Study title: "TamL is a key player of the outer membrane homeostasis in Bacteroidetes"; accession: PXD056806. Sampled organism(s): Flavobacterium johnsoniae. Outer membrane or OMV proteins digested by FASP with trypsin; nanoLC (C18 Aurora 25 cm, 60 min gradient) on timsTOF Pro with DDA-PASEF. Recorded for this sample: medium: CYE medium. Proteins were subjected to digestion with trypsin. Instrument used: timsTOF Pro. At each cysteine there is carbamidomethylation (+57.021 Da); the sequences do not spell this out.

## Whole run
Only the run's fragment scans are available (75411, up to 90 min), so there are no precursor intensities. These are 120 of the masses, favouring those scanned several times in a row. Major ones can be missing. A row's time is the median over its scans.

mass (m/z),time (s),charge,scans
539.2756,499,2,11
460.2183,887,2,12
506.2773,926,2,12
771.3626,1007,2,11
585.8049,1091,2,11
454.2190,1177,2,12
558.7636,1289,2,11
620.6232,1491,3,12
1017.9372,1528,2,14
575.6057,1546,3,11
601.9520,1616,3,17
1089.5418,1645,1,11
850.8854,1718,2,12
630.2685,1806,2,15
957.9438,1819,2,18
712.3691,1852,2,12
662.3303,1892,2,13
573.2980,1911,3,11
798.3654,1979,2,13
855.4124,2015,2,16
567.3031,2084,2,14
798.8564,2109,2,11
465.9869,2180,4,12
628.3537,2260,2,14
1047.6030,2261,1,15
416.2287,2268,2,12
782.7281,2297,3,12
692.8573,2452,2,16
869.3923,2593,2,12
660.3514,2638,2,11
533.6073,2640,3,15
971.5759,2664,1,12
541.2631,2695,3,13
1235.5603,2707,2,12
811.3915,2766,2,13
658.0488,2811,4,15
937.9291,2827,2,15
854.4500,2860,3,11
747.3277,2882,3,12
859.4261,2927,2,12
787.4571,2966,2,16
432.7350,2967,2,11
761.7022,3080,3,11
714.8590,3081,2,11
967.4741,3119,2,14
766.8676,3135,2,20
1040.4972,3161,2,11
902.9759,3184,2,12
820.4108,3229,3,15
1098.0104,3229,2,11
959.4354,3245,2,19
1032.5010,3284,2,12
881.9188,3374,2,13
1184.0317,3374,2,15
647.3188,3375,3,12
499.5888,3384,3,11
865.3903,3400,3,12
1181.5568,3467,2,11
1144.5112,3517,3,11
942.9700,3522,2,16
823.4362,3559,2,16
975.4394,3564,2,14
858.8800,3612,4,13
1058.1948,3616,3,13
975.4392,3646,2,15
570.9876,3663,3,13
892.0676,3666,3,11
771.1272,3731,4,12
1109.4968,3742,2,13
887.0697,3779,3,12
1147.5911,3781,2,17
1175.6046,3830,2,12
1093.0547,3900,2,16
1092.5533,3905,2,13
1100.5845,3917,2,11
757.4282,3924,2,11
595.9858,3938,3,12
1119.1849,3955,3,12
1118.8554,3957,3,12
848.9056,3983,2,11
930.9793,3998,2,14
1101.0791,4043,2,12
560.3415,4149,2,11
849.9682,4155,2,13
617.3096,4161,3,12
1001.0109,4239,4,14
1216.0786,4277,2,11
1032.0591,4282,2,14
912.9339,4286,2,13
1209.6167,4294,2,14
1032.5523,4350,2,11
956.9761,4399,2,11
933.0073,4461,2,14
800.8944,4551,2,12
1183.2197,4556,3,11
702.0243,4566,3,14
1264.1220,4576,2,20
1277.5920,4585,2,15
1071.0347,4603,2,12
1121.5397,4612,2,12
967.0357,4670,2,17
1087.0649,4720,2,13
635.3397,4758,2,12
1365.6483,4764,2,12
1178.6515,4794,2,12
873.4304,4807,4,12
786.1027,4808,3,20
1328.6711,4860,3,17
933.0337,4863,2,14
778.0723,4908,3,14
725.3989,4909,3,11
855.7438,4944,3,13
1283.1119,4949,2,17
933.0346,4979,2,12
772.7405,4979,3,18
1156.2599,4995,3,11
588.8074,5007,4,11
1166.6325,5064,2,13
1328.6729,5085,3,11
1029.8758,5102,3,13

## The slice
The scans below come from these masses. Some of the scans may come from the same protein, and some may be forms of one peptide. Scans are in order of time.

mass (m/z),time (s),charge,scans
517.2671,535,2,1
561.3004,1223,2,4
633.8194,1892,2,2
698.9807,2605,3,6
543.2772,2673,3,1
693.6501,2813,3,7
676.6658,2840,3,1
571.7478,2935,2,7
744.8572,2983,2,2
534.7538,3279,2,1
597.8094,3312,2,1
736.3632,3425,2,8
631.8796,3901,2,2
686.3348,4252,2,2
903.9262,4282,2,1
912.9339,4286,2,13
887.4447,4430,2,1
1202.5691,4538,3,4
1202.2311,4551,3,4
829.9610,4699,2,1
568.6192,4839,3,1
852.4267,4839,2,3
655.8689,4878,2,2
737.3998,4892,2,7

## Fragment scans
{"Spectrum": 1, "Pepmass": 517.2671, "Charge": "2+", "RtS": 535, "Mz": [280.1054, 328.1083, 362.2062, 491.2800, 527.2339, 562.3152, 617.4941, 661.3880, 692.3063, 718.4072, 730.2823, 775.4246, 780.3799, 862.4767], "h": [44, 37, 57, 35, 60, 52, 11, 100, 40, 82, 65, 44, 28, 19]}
Annotated peaks: {"y(5)": 491.28, "y(6)": 562.32, "y(7)": 661.39, "y(8)": 718.41, "y(9)": 775.42, "y(10)": 862.48}
First choice: GNSGGVATGVSK
Confidence in the match: confident
Protein: RagB/SusD domain protein (Fjoh_4558, A5FB66)

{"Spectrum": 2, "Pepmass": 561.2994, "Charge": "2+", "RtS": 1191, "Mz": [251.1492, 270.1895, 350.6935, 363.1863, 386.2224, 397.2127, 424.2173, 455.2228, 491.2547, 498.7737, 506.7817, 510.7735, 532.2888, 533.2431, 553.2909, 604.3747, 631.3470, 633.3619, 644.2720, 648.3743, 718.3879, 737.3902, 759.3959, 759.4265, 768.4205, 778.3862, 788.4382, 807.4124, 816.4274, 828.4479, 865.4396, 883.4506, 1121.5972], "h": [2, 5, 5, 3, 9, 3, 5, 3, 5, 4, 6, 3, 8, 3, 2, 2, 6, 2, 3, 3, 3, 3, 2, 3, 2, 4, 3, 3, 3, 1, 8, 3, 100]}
Annotated peaks: {"b(2)": 270.19, "y(3)": 363.19, "y(4)": 491.25, "b(4)": 532.29, "b(5)": 631.35, "y(6)": 737.39, "b(6)": 759.43, "b(7)-H2O": 828.45, "prec": 1121.60}
First choice: RIN[+0.9840]FVQSEK
Confidence in the match: confident
Protein: RagB/SusD domain protein (Fjoh_4558, A5FB66)

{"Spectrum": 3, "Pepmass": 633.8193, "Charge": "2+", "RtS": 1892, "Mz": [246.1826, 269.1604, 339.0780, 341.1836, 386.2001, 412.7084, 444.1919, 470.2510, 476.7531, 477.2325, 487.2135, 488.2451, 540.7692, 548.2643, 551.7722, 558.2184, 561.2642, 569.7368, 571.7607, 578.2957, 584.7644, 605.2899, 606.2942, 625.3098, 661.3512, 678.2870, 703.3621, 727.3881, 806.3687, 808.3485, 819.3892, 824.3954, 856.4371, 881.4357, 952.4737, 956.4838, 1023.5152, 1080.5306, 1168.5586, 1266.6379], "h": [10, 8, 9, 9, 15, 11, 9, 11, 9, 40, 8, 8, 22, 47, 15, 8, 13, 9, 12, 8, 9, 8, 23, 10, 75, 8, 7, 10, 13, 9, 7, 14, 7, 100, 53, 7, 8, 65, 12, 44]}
Annotated peaks: {"b(5)": 386.20, "y(7)++": 412.71, "y(4)": 477.23, "y(11)++": 540.77, "y(5)": 548.26, "a(7)": 578.30, "b(7)": 606.29, "prec-NH3++": 625.31, "y(6)": 661.35, "y(8)": 881.44, "y(9)": 952.47, "y(10)": 1023.52, "y(11)": 1080.53, "prec": 1266.64}
First choice: VSGAAGYIADNTK
Confidence in the match: confident
Protein: RagB/SusD domain protein (Fjoh_4558, A5FB66)

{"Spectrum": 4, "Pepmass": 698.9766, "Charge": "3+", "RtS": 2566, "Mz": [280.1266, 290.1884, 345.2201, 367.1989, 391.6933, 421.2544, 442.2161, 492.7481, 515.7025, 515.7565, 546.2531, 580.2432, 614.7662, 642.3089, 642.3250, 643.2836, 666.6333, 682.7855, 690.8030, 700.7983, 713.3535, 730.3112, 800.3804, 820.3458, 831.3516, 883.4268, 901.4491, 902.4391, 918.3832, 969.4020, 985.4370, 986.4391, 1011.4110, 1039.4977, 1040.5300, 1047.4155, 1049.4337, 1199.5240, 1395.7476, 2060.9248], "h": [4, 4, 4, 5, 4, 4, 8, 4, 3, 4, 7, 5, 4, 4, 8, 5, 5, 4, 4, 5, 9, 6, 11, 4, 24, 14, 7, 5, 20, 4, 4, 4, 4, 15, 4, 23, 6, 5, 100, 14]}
Annotated peaks: {"y(3)": 367.20, "b(8)-H2O++": 391.69, "b(9)-H2O++": 442.22, "y(9)-NH3++": 515.70, "b(10)-H2O++": 515.76, "b(6)": 642.33, "y(12)-H2O++": 682.79, "b(7)": 713.35, "y(6)": 730.31, "b(8)": 800.38, "y(15)++": 820.35, "y(7)": 831.35, "b(9)-H2O": 883.43, "b(9)": 901.45, "y(8)": 918.38, "y(9)": 1047.42}
First choice: RIDAGEASTFESTDM[+15.9949]TGYK
Confidence in the match: confident
Protein: RagB/SusD domain protein (Fjoh_4558, A5FB66)

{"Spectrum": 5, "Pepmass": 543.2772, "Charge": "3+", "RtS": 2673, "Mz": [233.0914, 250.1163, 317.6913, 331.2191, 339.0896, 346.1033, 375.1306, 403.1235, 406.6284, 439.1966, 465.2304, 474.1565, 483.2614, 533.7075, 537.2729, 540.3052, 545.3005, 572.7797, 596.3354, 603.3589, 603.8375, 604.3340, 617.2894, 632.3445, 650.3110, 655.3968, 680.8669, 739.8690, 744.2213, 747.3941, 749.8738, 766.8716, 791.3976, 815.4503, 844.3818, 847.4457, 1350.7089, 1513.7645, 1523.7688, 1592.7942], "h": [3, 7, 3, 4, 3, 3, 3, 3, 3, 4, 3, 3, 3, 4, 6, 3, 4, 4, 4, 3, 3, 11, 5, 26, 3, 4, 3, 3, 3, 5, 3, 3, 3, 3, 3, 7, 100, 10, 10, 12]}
Annotated peaks: {"a(2)": 250.12, "y(5)++": 317.69, "y(2)": 331.22, "y(8)++": 483.26, "prec-H2O+++": 537.27, "y(11)++": 603.84, "y(12)++": 632.34, "y(7)-NH3": 847.45, "y(13)": 1350.71, "y(14)": 1513.76}
First choice: NYSGGAITTEFGVRR
Confidence in the match: confident
Protein: RagB/SusD domain protein (Fjoh_4558, A5FB66)

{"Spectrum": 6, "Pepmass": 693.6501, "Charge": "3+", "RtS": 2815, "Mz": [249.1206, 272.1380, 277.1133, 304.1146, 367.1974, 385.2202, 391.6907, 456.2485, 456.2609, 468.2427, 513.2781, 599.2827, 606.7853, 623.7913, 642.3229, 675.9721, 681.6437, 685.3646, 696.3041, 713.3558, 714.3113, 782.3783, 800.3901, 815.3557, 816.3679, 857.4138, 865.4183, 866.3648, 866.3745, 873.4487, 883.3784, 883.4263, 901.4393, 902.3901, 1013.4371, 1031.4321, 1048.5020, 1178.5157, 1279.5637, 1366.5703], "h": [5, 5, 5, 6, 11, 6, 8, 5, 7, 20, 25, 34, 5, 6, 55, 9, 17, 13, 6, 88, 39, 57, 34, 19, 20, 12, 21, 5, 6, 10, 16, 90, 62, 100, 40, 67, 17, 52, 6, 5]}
Relative to scan 4, this peptide measures about 15.98 Da lighter. The peaks in common include that scan's b(6), b(7), b(8), b(9) and y(3). Moved by the same mass: scan 4's y(7) to 815.36, y(8) to 902.39, y(9) to 1031.43.
Annotated peaks: {"int. TF": 249.12, "int. STD": 304.11, "y(3)": 367.20, "b(3)": 385.22, "b(8)-H2O++": 391.69, "b(4)": 456.26, "y(4)": 468.24, "b(5)": 513.28, "y(5)": 599.28, "b(12)-H2O++": 623.79, "b(6)": 642.32, "a(7)": 685.36, "y(6)-H2O": 696.30, "b(7)": 713.36, "y(6)": 714.31, "b(8)-H2O": 782.38, "b(8)": 800.39, "y(7)": 815.36, "b(9)-H2O": 883.43, "b(9)": 901.44, "y(8)": 902.39, "y(9)-H2O": 1013.44, "y(9)": 1031.43, "b(10)": 1048.50, "y(10)": 1178.52, "y(11)": 1279.56, "y(12)": 1366.57}
First choice: RIDAGEASTFESTDMTGYK
Confidence in the match: confident
Protein: RagB/SusD domain protein (Fjoh_4558, A5FB66)

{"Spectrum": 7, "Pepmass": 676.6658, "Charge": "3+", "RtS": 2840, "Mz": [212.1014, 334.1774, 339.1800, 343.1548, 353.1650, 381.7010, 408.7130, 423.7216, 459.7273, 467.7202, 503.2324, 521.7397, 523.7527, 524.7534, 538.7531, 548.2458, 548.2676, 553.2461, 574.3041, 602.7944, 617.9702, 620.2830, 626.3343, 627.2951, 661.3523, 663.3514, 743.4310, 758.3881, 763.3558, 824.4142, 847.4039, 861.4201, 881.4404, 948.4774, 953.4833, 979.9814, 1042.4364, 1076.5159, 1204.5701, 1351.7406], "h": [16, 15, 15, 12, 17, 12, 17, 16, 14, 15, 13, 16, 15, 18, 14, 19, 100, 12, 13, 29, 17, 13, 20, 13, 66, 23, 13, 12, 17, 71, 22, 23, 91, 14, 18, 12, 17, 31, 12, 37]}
Relative to scan 3, this peptide measures about 761.35 Da heavier. The peaks in common include scan 3's y(5), y(6) and y(8).
Annotated peaks: {"int. GYI": 334.18, "b(6)++": 353.17, "b(10)++": 503.23, "b(11)++": 538.75, "y(5)": 548.27, "b(13)++": 602.79, "y(6)": 661.35, "y(7)": 824.41, "b(8)": 861.42, "y(8)": 881.44, "b(11)": 1076.52, "b(13)": 1204.57}
First choice: ASFDQRGVSGAAGYIADNTK
Confidence in the match: probable
Protein: RagB/SusD domain protein (Fjoh_4558, A5FB66)

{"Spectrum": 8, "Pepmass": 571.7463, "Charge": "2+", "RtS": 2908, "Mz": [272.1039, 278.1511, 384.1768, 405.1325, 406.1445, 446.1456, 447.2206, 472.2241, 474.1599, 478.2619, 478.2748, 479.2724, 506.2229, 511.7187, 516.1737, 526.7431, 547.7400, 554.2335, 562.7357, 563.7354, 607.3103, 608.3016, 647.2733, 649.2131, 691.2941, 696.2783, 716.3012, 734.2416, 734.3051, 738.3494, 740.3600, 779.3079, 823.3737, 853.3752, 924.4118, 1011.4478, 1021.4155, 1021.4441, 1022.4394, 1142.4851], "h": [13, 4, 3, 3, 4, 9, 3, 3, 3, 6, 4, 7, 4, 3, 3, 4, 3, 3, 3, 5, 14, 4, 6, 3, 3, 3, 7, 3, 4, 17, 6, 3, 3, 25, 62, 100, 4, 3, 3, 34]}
Annotated peaks: {"b(3)-H2O": 272.10, "y(2)": 278.15, "y(4)": 478.27, "y(9)++": 506.22, "prec-H2O++": 562.74, "y(5)": 607.31, "b(7)-H2O": 734.24, "y(6)": 738.35, "y(7)": 853.38, "y(8)": 924.41, "y(9)": 1011.45, "prec": 1142.49}
First choice: MSADMESIMK
Confidence in the match: confident
Protein: RagB/SusD domain protein (Fjoh_4558, A5FB66)

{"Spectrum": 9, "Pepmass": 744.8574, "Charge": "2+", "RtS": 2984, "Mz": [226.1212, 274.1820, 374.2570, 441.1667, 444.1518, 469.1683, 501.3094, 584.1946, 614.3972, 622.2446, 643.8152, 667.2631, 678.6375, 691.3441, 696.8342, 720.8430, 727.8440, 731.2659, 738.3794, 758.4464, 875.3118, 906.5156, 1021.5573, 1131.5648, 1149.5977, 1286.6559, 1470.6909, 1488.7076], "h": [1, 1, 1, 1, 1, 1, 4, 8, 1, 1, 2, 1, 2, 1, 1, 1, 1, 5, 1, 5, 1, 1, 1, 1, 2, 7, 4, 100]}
Annotated peaks: {"y(2)": 274.18, "b(4)": 469.17, "y(5)": 501.31, "b(5)": 584.19, "y(6)": 614.40, "y(12)++": 643.82, "b(6)": 731.27, "y(8)": 758.45, "b(8)": 875.31, "y(11)-H2O": 1131.56, "y(11)": 1149.60, "y(12)": 1286.66, "prec": 1488.71}
First choice: SDHQ[+0.9840]DFSGIGAVVR
Confidence in the match: confident
Protein: RagB/SusD domain protein (Fjoh_4558, A5FB66)

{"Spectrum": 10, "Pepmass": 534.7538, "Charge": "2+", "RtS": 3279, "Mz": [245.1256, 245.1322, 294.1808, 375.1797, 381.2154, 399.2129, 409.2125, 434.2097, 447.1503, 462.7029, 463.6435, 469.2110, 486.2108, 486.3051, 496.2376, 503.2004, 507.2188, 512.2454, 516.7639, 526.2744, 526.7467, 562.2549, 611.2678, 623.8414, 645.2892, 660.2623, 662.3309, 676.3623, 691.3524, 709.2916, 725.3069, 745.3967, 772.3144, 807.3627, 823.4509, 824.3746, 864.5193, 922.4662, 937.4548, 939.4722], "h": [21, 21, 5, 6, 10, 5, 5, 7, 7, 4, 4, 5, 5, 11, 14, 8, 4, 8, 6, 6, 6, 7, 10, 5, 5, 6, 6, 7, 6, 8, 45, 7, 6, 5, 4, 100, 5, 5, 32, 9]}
Annotated peaks: {"b(2)": 245.13, "y(2)": 294.18, "y(3)": 381.22, "y(4)": 496.24, "y(5)": 611.27, "y(6)": 725.31, "y(7)-NH3": 807.36, "y(7)": 824.37, "y(8)": 937.45}
First choice: MLVNDDSFK
Confidence in the match: confident
Protein: RagB/SusD domain protein (Fjoh_4558, A5FB66)

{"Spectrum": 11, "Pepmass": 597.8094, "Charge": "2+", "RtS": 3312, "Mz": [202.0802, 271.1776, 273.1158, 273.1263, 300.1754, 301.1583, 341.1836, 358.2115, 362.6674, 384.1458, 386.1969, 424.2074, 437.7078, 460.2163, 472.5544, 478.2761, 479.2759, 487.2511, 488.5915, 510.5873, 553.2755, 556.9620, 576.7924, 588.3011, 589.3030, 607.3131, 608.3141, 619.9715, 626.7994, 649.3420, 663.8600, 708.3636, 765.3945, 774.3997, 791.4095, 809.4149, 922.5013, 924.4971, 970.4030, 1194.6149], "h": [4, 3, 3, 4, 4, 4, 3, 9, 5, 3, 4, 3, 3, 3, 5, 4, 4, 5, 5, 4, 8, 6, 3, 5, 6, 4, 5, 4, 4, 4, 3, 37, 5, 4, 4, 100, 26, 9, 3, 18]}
Annotated peaks: {"b(3)": 202.08, "b(4)": 273.12, "b(5)": 386.20, "y(4)": 478.28, "b(6)": 487.25, "b(7)": 588.30, "prec-NH3++": 589.30, "y(5)": 607.31, "y(6)": 708.36, "y(7)-H2O": 791.41, "y(7)": 809.41, "y(8)": 922.50}
First choice: SGGAITTEFGVR
Confidence in the match: confident
Protein: RagB/SusD domain protein (Fjoh_4558, A5FB66)

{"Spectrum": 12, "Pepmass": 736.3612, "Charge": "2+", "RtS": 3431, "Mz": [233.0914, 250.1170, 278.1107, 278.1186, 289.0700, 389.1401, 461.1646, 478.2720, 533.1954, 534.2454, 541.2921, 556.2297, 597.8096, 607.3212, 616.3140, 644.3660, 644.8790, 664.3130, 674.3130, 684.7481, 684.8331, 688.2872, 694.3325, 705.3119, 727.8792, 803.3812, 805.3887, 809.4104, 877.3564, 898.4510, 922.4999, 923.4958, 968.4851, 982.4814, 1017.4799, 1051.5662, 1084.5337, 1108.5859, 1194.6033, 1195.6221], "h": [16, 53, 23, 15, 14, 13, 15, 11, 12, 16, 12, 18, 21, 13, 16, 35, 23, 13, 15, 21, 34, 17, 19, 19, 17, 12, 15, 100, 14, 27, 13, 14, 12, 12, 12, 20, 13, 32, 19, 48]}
Relative to scan 11, the neutral mass is about 277.10 Da heavier. Shared peaks include that scan's y(4), y(5), y(7) and y(8).
Annotated peaks: {"a(2)": 250.12, "b(2)": 278.11, "y(4)": 478.27, "b(6)-NH3": 533.20, "y(12)++": 597.81, "y(5)": 607.32, "y(7)": 809.41, "y(8)": 922.50, "y(8) iso1": 923.50, "y(12)": 1194.60}
First choice: NYSGGAITTEFGVR
Confidence in the match: probable
Protein: RagB/SusD domain protein (Fjoh_4558, A5FB66)

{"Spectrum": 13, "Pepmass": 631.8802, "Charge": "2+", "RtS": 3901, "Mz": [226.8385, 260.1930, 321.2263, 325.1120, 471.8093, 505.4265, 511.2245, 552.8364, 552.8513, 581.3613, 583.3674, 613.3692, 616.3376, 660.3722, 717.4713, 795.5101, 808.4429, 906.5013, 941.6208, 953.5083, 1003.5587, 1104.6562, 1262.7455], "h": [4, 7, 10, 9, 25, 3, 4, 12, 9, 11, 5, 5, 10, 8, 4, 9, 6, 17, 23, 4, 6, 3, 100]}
Annotated peaks: {"y(2)": 260.19, "y(9)++": 552.85, "y(10)++": 581.36, "b(6)": 660.37, "y(8)": 941.62, "b(9)": 1003.56, "prec": 1262.75}
First choice: TGYPKLFPVLK
Confidence in the match: confident
Protein: RagB/SusD domain protein (Fjoh_4558, A5FB66)

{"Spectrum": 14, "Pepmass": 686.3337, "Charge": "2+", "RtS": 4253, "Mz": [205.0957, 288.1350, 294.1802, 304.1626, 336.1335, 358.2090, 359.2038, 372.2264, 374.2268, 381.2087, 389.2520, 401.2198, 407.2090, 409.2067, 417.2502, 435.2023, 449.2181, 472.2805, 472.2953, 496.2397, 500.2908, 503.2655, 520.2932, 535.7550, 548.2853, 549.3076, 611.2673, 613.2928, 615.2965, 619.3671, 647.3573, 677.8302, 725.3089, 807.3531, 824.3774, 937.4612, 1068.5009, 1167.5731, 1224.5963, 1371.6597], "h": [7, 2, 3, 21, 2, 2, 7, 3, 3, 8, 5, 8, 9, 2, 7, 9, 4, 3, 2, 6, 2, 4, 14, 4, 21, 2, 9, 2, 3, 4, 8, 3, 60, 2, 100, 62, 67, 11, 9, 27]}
Against scan 10, this peptide measures about 303.16 Da heavier. Shared peaks include scan 10's y(2), y(3), y(4), y(5), y(6), y(7) and y(8). Moved by the same mass: that scan's b(2) to 548.29 (b(5) here).
Annotated peaks: {"b(2)": 205.10, "int. GVM": 288.14, "y(2)": 294.18, "b(3)": 304.16, "y(3)": 381.21, "int. GVML": 401.22, "a(4)": 407.21, "b(4)": 435.20, "y(4)": 496.24, "a(5)": 520.29, "b(5)": 548.29, "y(5)": 611.27, "a(6)": 619.37, "b(6)": 647.36, "y(6)": 725.31, "y(7)-NH3": 807.35, "y(7)": 824.38, "y(8)": 937.46, "y(9)": 1068.50, "y(10)": 1167.57, "y(11)": 1224.60, "prec": 1371.66}
First choice: FGVMLVNDDSFK
Confidence in the match: confident
Protein: RagB/SusD domain protein (Fjoh_4558, A5FB66)

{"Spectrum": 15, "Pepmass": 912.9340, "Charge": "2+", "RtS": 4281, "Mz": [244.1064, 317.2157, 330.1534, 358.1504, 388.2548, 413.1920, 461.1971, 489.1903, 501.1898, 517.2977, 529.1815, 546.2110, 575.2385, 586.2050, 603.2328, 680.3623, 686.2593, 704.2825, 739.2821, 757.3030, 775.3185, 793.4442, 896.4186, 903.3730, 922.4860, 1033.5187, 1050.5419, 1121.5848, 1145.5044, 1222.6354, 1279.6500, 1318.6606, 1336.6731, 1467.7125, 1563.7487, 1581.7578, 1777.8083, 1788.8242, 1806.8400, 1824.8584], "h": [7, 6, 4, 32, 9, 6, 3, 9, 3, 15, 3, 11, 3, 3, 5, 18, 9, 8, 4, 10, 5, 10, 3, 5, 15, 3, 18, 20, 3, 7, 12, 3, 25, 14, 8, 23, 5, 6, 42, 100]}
Annotated peaks: {"b(2)": 244.11, "y(3)": 317.22, "a(3)": 330.15, "b(3)": 358.15, "y(4)": 388.25, "a(4)": 461.20, "b(4)": 489.19, "y(5)": 517.30, "b(5)-NH3": 529.18, "b(5)": 546.21, "a(6)": 575.24, "b(6)-NH3": 586.21, "b(6)": 603.23, "y(6)": 680.36, "b(7)": 704.28, "b(8)-H2O": 757.30, "b(8)": 775.32, "y(7)": 793.44, "b(9)": 903.37, "y(8)": 922.49, "y(9)-NH3": 1033.52, "y(9)": 1050.54, "y(10)": 1121.58, "b(11)": 1145.50, "y(11)": 1222.64, "y(12)": 1279.65, "y(13)-H2O": 1318.66, "y(13)": 1336.67, "y(14)": 1467.71, "y(15)-H2O": 1563.75, "y(15)": 1581.76, "prec": 1824.86}
First choice: GWNMGGTAQELYEAGIK
Confidence in the match: confident
Protein: RagB/SusD domain protein (Fjoh_4558, A5FB66)

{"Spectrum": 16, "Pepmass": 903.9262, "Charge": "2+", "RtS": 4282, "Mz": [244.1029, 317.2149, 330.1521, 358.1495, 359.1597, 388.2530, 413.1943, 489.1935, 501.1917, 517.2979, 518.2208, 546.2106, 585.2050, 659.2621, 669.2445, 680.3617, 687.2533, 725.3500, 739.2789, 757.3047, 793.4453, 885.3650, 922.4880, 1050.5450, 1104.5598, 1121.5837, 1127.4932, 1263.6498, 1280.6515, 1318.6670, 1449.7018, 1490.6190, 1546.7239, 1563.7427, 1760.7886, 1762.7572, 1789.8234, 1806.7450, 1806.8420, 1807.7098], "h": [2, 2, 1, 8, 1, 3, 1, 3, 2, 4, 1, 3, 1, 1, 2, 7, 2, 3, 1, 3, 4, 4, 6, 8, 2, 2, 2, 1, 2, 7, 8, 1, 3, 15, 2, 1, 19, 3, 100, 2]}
Against scan 15, the neutral mass is about 18.02 Da lighter. The peaks in common include scan 15's y(3), y(4), y(5), y(6), y(7), y(8), y(9) and y(10). Shifted by that mass: that scan's b(8) to 757.30, b(9) to 885.37, b(11) to 1127.49, y(13) to 1318.67, y(14) to 1449.70.
Annotated peaks: {"y(3)": 317.21, "a(3)": 330.15, "b(3)": 358.15, "y(4)": 388.25, "b(4)": 489.19, "y(5)": 517.30, "a(5)": 518.22, "b(5)": 546.21, "b(7)-NH3": 669.24, "y(6)": 680.36, "y(14)++": 725.35, "b(8)": 757.30, "y(7)": 793.45, "b(9)": 885.37, "y(8)": 922.49, "y(9)": 1050.55, "y(10)-NH3": 1104.56, "y(10)": 1121.58, "b(11)": 1127.49, "y(13)": 1318.67, "y(14)": 1449.70, "b(14)": 1490.62, "y(15)-NH3": 1546.72, "y(15)": 1563.74, "prec": 1806.84}
First choice: GWNMGGT[-18.0106]AQELYEAGIK
Confidence in the match: probable
Protein: RagB/SusD domain protein (Fjoh_4558, A5FB66)

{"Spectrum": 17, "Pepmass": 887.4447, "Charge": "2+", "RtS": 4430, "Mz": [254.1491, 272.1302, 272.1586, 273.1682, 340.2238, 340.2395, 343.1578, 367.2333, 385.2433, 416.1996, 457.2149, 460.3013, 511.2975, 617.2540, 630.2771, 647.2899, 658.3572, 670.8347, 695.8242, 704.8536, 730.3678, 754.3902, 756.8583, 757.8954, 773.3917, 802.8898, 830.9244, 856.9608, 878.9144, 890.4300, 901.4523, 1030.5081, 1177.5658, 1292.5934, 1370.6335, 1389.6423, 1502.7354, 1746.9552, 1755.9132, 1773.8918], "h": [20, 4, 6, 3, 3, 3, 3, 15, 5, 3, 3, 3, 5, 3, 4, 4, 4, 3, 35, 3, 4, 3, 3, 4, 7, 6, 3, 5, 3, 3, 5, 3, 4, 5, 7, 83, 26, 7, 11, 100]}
Annotated peaks: {"b(3)-H2O": 254.15, "b(3)": 272.16, "b(4)-H2O": 367.23, "b(4)": 385.24, "y(4)": 511.30, "int. PDFEQ": 617.25, "y(5)": 658.36, "y(6)": 773.39, "y(7)": 901.45, "y(8)": 1030.51, "y(9)": 1177.57, "y(10)": 1292.59, "y(11)": 1389.64, "y(12)": 1502.74}
First choice: GITLPDFEQDFNHIK
Confidence in the match: confident
Protein: RagB/SusD domain protein (Fjoh_4558, A5FB66)

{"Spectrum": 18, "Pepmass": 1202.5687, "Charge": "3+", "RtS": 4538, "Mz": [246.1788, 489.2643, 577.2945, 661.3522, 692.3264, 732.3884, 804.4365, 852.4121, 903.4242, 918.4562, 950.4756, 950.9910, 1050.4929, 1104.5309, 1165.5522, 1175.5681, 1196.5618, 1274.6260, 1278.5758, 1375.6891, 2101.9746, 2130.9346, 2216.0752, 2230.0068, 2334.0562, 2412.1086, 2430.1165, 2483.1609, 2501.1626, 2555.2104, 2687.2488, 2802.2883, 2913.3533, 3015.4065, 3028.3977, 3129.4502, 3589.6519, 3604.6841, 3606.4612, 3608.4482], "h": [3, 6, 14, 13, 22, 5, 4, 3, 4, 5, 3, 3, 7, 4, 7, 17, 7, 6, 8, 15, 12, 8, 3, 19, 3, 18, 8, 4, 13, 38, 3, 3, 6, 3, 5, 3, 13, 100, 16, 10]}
Annotated peaks: {"y(2)": 246.18, "y(4)": 489.26, "b(6)": 577.29, "y(6)": 661.35, "b(7)": 692.33, "y(7)": 732.39, "b(9)": 903.42, "y(9)": 918.46, "b(10)": 1050.49, "y(10)": 1104.53, "y(11)": 1175.57, "prec-NH3+++": 1196.56, "y(12)": 1274.63, "y(13)": 1375.69, "b(20)": 2130.93, "b(21)": 2230.01, "b(23)-H2O": 2412.11, "b(23)": 2430.12, "b(24)-H2O": 2483.16, "b(24)": 2501.16, "y(24)": 2555.21, "b(25)": 2687.25, "b(26)": 2802.29, "y(27)": 2913.35, "b(29)": 3015.41, "y(28)": 3028.40, "prec": 3604.68}
First choice: TAAAYVDPNFPENNSDPVNNVTVAWDAAATNEVK with an M+1 precursor
Confidence in the match: likely
Competing matches: TAAAYVDPNFPENNSDPVN[+0.9840]NVTVAWDAAATNEVK [unlikely]; TAAAYVDPNFPENNSDPVNN[+0.9840]VTVAWDAAATNEVK [unlikely]
Protein: RagB/SusD domain protein (Fjoh_4558, A5FB66)

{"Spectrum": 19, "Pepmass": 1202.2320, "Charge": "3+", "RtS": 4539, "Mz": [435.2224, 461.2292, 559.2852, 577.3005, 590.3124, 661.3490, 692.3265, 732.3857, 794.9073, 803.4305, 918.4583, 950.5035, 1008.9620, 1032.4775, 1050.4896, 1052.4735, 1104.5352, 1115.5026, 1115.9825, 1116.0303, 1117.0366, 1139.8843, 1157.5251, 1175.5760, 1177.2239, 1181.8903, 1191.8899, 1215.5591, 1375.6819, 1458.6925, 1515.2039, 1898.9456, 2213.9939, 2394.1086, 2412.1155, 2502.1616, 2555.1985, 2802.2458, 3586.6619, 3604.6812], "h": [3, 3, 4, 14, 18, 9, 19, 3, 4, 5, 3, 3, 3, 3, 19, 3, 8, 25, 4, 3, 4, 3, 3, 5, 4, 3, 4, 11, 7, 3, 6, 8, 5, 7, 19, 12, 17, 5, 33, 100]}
Annotated peaks: {"b(6)-H2O": 559.29, "b(6)": 577.30, "y(5)": 590.31, "y(6)": 661.35, "b(7)": 692.33, "y(7)": 732.39, "y(15)++": 794.91, "y(8)": 803.43, "y(9)": 918.46, "b(10)-H2O": 1032.48, "b(10)": 1050.49, "y(10)": 1104.54, "y(11)": 1175.58, "y(13)": 1375.68, "y(18)": 1898.95, "b(23)-H2O": 2412.12, "y(24)": 2555.20, "b(26)": 2802.25, "prec": 3604.68}
First choice: TAAAYVDPNFPENNSDPVNNVTVAWDAAATNEVK
Confidence in the match: probable
Protein: RagB/SusD domain protein (Fjoh_4558, A5FB66)

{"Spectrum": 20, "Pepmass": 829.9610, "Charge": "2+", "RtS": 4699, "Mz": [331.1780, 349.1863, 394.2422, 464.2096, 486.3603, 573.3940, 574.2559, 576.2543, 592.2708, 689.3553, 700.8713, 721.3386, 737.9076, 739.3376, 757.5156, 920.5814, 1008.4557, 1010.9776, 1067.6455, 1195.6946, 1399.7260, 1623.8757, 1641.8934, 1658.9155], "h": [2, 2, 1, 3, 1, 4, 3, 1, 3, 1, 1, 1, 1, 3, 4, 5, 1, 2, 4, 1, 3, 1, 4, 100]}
Annotated peaks: {"b(3)-H2O": 331.18, "b(3)": 349.19, "b(4)": 464.21, "y(4)": 486.36, "y(5)": 573.39, "b(5)-H2O": 574.26, "b(5)": 592.27, "b(6)": 739.34, "y(7)": 757.52, "y(8)": 920.58, "y(9)": 1067.65, "y(10)": 1195.69, "b(12)": 1399.73, "prec": 1658.92}
First choice: GKYDQFYALSLILK
Confidence in the match: confident
Protein: RagB/SusD domain protein (Fjoh_4558, A5FB66)

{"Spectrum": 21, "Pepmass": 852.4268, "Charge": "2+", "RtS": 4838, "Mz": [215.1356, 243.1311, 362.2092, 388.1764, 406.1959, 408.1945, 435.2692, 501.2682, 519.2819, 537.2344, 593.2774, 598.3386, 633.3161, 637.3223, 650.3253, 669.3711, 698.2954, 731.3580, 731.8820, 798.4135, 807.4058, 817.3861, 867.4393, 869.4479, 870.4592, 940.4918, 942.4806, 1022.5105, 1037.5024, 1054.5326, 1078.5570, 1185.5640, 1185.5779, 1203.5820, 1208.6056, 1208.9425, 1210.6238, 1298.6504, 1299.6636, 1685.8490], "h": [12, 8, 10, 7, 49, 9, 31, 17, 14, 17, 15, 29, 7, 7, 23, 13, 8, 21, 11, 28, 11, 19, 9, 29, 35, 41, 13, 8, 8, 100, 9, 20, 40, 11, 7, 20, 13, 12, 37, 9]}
Annotated peaks: {"a(2)": 215.14, "b(2)": 243.13, "b(3)": 406.20, "int. YLM": 408.19, "y(3)": 435.27, "b(4)-H2O": 501.27, "b(4)": 519.28, "y(4)": 598.34, "b(5)": 650.33, "y(5)": 669.37, "y(12)++": 731.36, "y(6)": 798.41, "b(7)-H2O": 817.39, "y(7)": 869.45, "y(8)": 940.49, "y(9)-NH3": 1037.50, "y(9)": 1054.53, "y(10)": 1185.58, "y(11)": 1298.65}
First choice: EIYLMNAAEAYFLR
Confidence in the match: confident
Protein: RagB/SusD domain protein (Fjoh_4558, A5FB66)

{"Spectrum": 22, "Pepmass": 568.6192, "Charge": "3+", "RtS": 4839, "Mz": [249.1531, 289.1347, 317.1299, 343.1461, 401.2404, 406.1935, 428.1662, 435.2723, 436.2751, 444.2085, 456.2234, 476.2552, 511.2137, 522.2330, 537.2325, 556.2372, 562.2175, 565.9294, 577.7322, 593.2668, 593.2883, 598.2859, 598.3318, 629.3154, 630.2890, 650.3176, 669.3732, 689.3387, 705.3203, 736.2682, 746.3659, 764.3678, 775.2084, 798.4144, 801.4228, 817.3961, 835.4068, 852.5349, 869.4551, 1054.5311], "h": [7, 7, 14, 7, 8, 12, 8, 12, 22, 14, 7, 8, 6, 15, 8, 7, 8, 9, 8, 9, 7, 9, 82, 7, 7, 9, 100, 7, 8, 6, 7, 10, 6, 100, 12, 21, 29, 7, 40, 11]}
Same neutral mass as scan 21, at another charge and at about the same time. Recurring here: scan 21's b(3), b(5), y(3), y(4), y(5), y(6), y(7) and y(9).
Annotated peaks: {"int. MNA": 317.13, "b(3)": 406.19, "y(3)": 435.27, "y(10)++": 593.29, "y(4)": 598.33, "b(5)": 650.32, "y(5)": 669.37, "b(6)-H2O": 746.37, "b(6)": 764.37, "y(6)": 798.41, "b(7)-H2O": 817.40, "b(7)": 835.41, "y(7)": 869.46, "y(9)": 1054.53}
First choice: EIYLMNAAEAYFLR
Confidence in the match: confident
Protein: RagB/SusD domain protein (Fjoh_4558, A5FB66)

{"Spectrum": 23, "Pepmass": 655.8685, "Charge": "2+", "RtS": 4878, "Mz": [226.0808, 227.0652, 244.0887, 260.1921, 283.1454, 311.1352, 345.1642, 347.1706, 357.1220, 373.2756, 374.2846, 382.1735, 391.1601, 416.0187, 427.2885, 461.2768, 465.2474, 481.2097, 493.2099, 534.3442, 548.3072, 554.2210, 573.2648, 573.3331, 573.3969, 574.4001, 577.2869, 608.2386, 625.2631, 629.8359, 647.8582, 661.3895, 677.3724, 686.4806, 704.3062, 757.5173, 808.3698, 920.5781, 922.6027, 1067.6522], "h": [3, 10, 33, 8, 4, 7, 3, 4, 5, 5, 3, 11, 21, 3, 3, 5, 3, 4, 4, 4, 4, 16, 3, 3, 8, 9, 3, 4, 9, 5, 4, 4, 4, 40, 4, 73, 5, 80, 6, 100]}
Relative to scan 20, this peptide measures about 348.18 Da lighter. Shared peaks include that scan's y(5), y(7), y(8) and y(9). Shifted by that mass: scan 20's b(5) to 244.09 (b(2) here), b(6) to 391.16 (b(3) here).
Annotated peaks: {"b(2)-H2O": 226.08, "b(2)-NH3": 227.07, "b(2)": 244.09, "y(2)": 260.19, "y(3)": 373.28, "int. FYA": 382.17, "b(3)": 391.16, "int. LSLI": 427.29, "b(4)": 554.22, "y(5)": 573.40, "b(5)-NH3": 608.24, "b(5)": 625.26, "y(6)": 686.48, "y(7)": 757.52, "y(8)": 920.58, "y(9)": 1067.65}
First choice: DQFYALSLILK
Confidence in the match: confident
Protein: RagB/SusD domain protein (Fjoh_4558, A5FB66)

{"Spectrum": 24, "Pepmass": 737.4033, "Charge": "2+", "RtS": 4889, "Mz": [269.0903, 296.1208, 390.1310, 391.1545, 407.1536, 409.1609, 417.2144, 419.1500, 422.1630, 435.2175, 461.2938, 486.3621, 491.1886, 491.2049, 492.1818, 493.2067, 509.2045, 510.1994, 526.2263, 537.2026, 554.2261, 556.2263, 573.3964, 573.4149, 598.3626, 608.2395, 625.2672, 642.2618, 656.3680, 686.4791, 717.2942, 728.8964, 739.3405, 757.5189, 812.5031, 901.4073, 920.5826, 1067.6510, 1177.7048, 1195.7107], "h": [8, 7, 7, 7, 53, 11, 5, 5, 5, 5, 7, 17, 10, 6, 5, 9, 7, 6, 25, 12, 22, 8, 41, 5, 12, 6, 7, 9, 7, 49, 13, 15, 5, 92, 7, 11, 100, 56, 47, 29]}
Against scan 23, this peptide measures about 163.07 Da heavier. Shared peaks include that scan's y(5), y(6), y(7), y(8) and y(9). Shifted by that mass: scan 23's b(2) to 407.15 (b(3) here), b(3) to 554.23 (b(4) here), b(4) to 717.29 (b(5) here).
Annotated peaks: {"b(3)-NH3": 390.13, "b(3)": 407.15, "y(4)": 486.36, "a(4)": 526.23, "b(4)-NH3": 537.20, "b(4)": 554.23, "y(5)": 573.40, "y(10)++": 598.36, "y(6)": 686.48, "b(5)": 717.29, "prec-NH3++": 728.90, "y(7)": 757.52, "b(7)": 901.41, "y(8)": 920.58, "y(9)": 1067.65, "y(10)-H2O": 1177.70, "y(10)": 1195.71}
First choice: YDQFYALSLILK
Confidence in the match: confident
Protein: RagB/SusD domain protein (Fjoh_4558, A5FB66)

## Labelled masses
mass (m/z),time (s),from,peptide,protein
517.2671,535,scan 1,GNSGGVATGVSK,RagB/SusD domain protein (A5FB66)
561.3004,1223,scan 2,RIN[+0.9840]FVQSEK,RagB/SusD domain protein (A5FB66)
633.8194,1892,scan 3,VSGAAGYIADNTK,RagB/SusD domain protein (A5FB66)
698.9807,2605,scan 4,RIDAGEASTFESTDM[+15.9949]TGYK,RagB/SusD domain protein (A5FB66)
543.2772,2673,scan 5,NYSGGAITTEFGVRR,RagB/SusD domain protein (A5FB66)
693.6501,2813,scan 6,RIDAGEASTFESTDMTGYK,RagB/SusD domain protein (A5FB66)
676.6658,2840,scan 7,ASFDQRGVSGAAGYIADNTK,RagB/SusD domain protein (A5FB66)
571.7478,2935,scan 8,MSADMESIMK,RagB/SusD domain protein (A5FB66)
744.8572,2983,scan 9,SDHQ[+0.9840]DFSGIGAVVR,RagB/SusD domain protein (A5FB66)
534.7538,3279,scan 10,MLVNDDSFK,RagB/SusD domain protein (A5FB66)
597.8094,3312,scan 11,SGGAITTEFGVR,RagB/SusD domain protein (A5FB66)
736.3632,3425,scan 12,NYSGGAITTEFGVR,RagB/SusD domain protein (A5FB66)
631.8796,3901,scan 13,TGYPKLFPVLK,RagB/SusD domain protein (A5FB66)
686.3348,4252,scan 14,FGVMLVNDDSFK,RagB/SusD domain protein (A5FB66)
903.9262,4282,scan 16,GWNMGGT[-18.0106]AQELYEAGIK,RagB/SusD domain protein (A5FB66)
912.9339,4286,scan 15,GWNMGGTAQELYEAGIK,RagB/SusD domain protein (A5FB66)
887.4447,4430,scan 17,GITLPDFEQDFNHIK,RagB/SusD domain protein (A5FB66)
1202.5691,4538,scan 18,TAAAYVDPNFPENNSDPVNNVTVAWDAAATNEVK with an M+1 precursor (modification uncertain),RagB/SusD domain protein (A5FB66)
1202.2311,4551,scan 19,TAAAYVDPNFPENNSDPVNNVTVAWDAAATNEVK,RagB/SusD domain protein (A5FB66)
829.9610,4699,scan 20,GKYDQFYALSLILK,RagB/SusD domain protein (A5FB66)
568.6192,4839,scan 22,EIYLMNAAEAYFLR,RagB/SusD domain protein (A5FB66)
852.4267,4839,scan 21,EIYLMNAAEAYFLR,RagB/SusD domain protein (A5FB66)
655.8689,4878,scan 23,DQFYALSLILK,RagB/SusD domain protein (A5FB66)
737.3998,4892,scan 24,YDQFYALSLILK,RagB/SusD domain protein (A5FB66)

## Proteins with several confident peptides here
- Scans 1, 2, 3, 4, 5, 6, 7, 8, 9, 10, 11, 12, 13, 14, 15, 16, 17, 18, 19, 20, 21, 22, 23 and 24: 20 peptides of RagB/SusD domain protein (Fjoh_4558, A5FB66). These scans cover residues 34-48, 128-141, 193-211, 252-263, 285-294, 328-341, 344-357, 364-434, 460-493 and 495-506 of its 526 residues.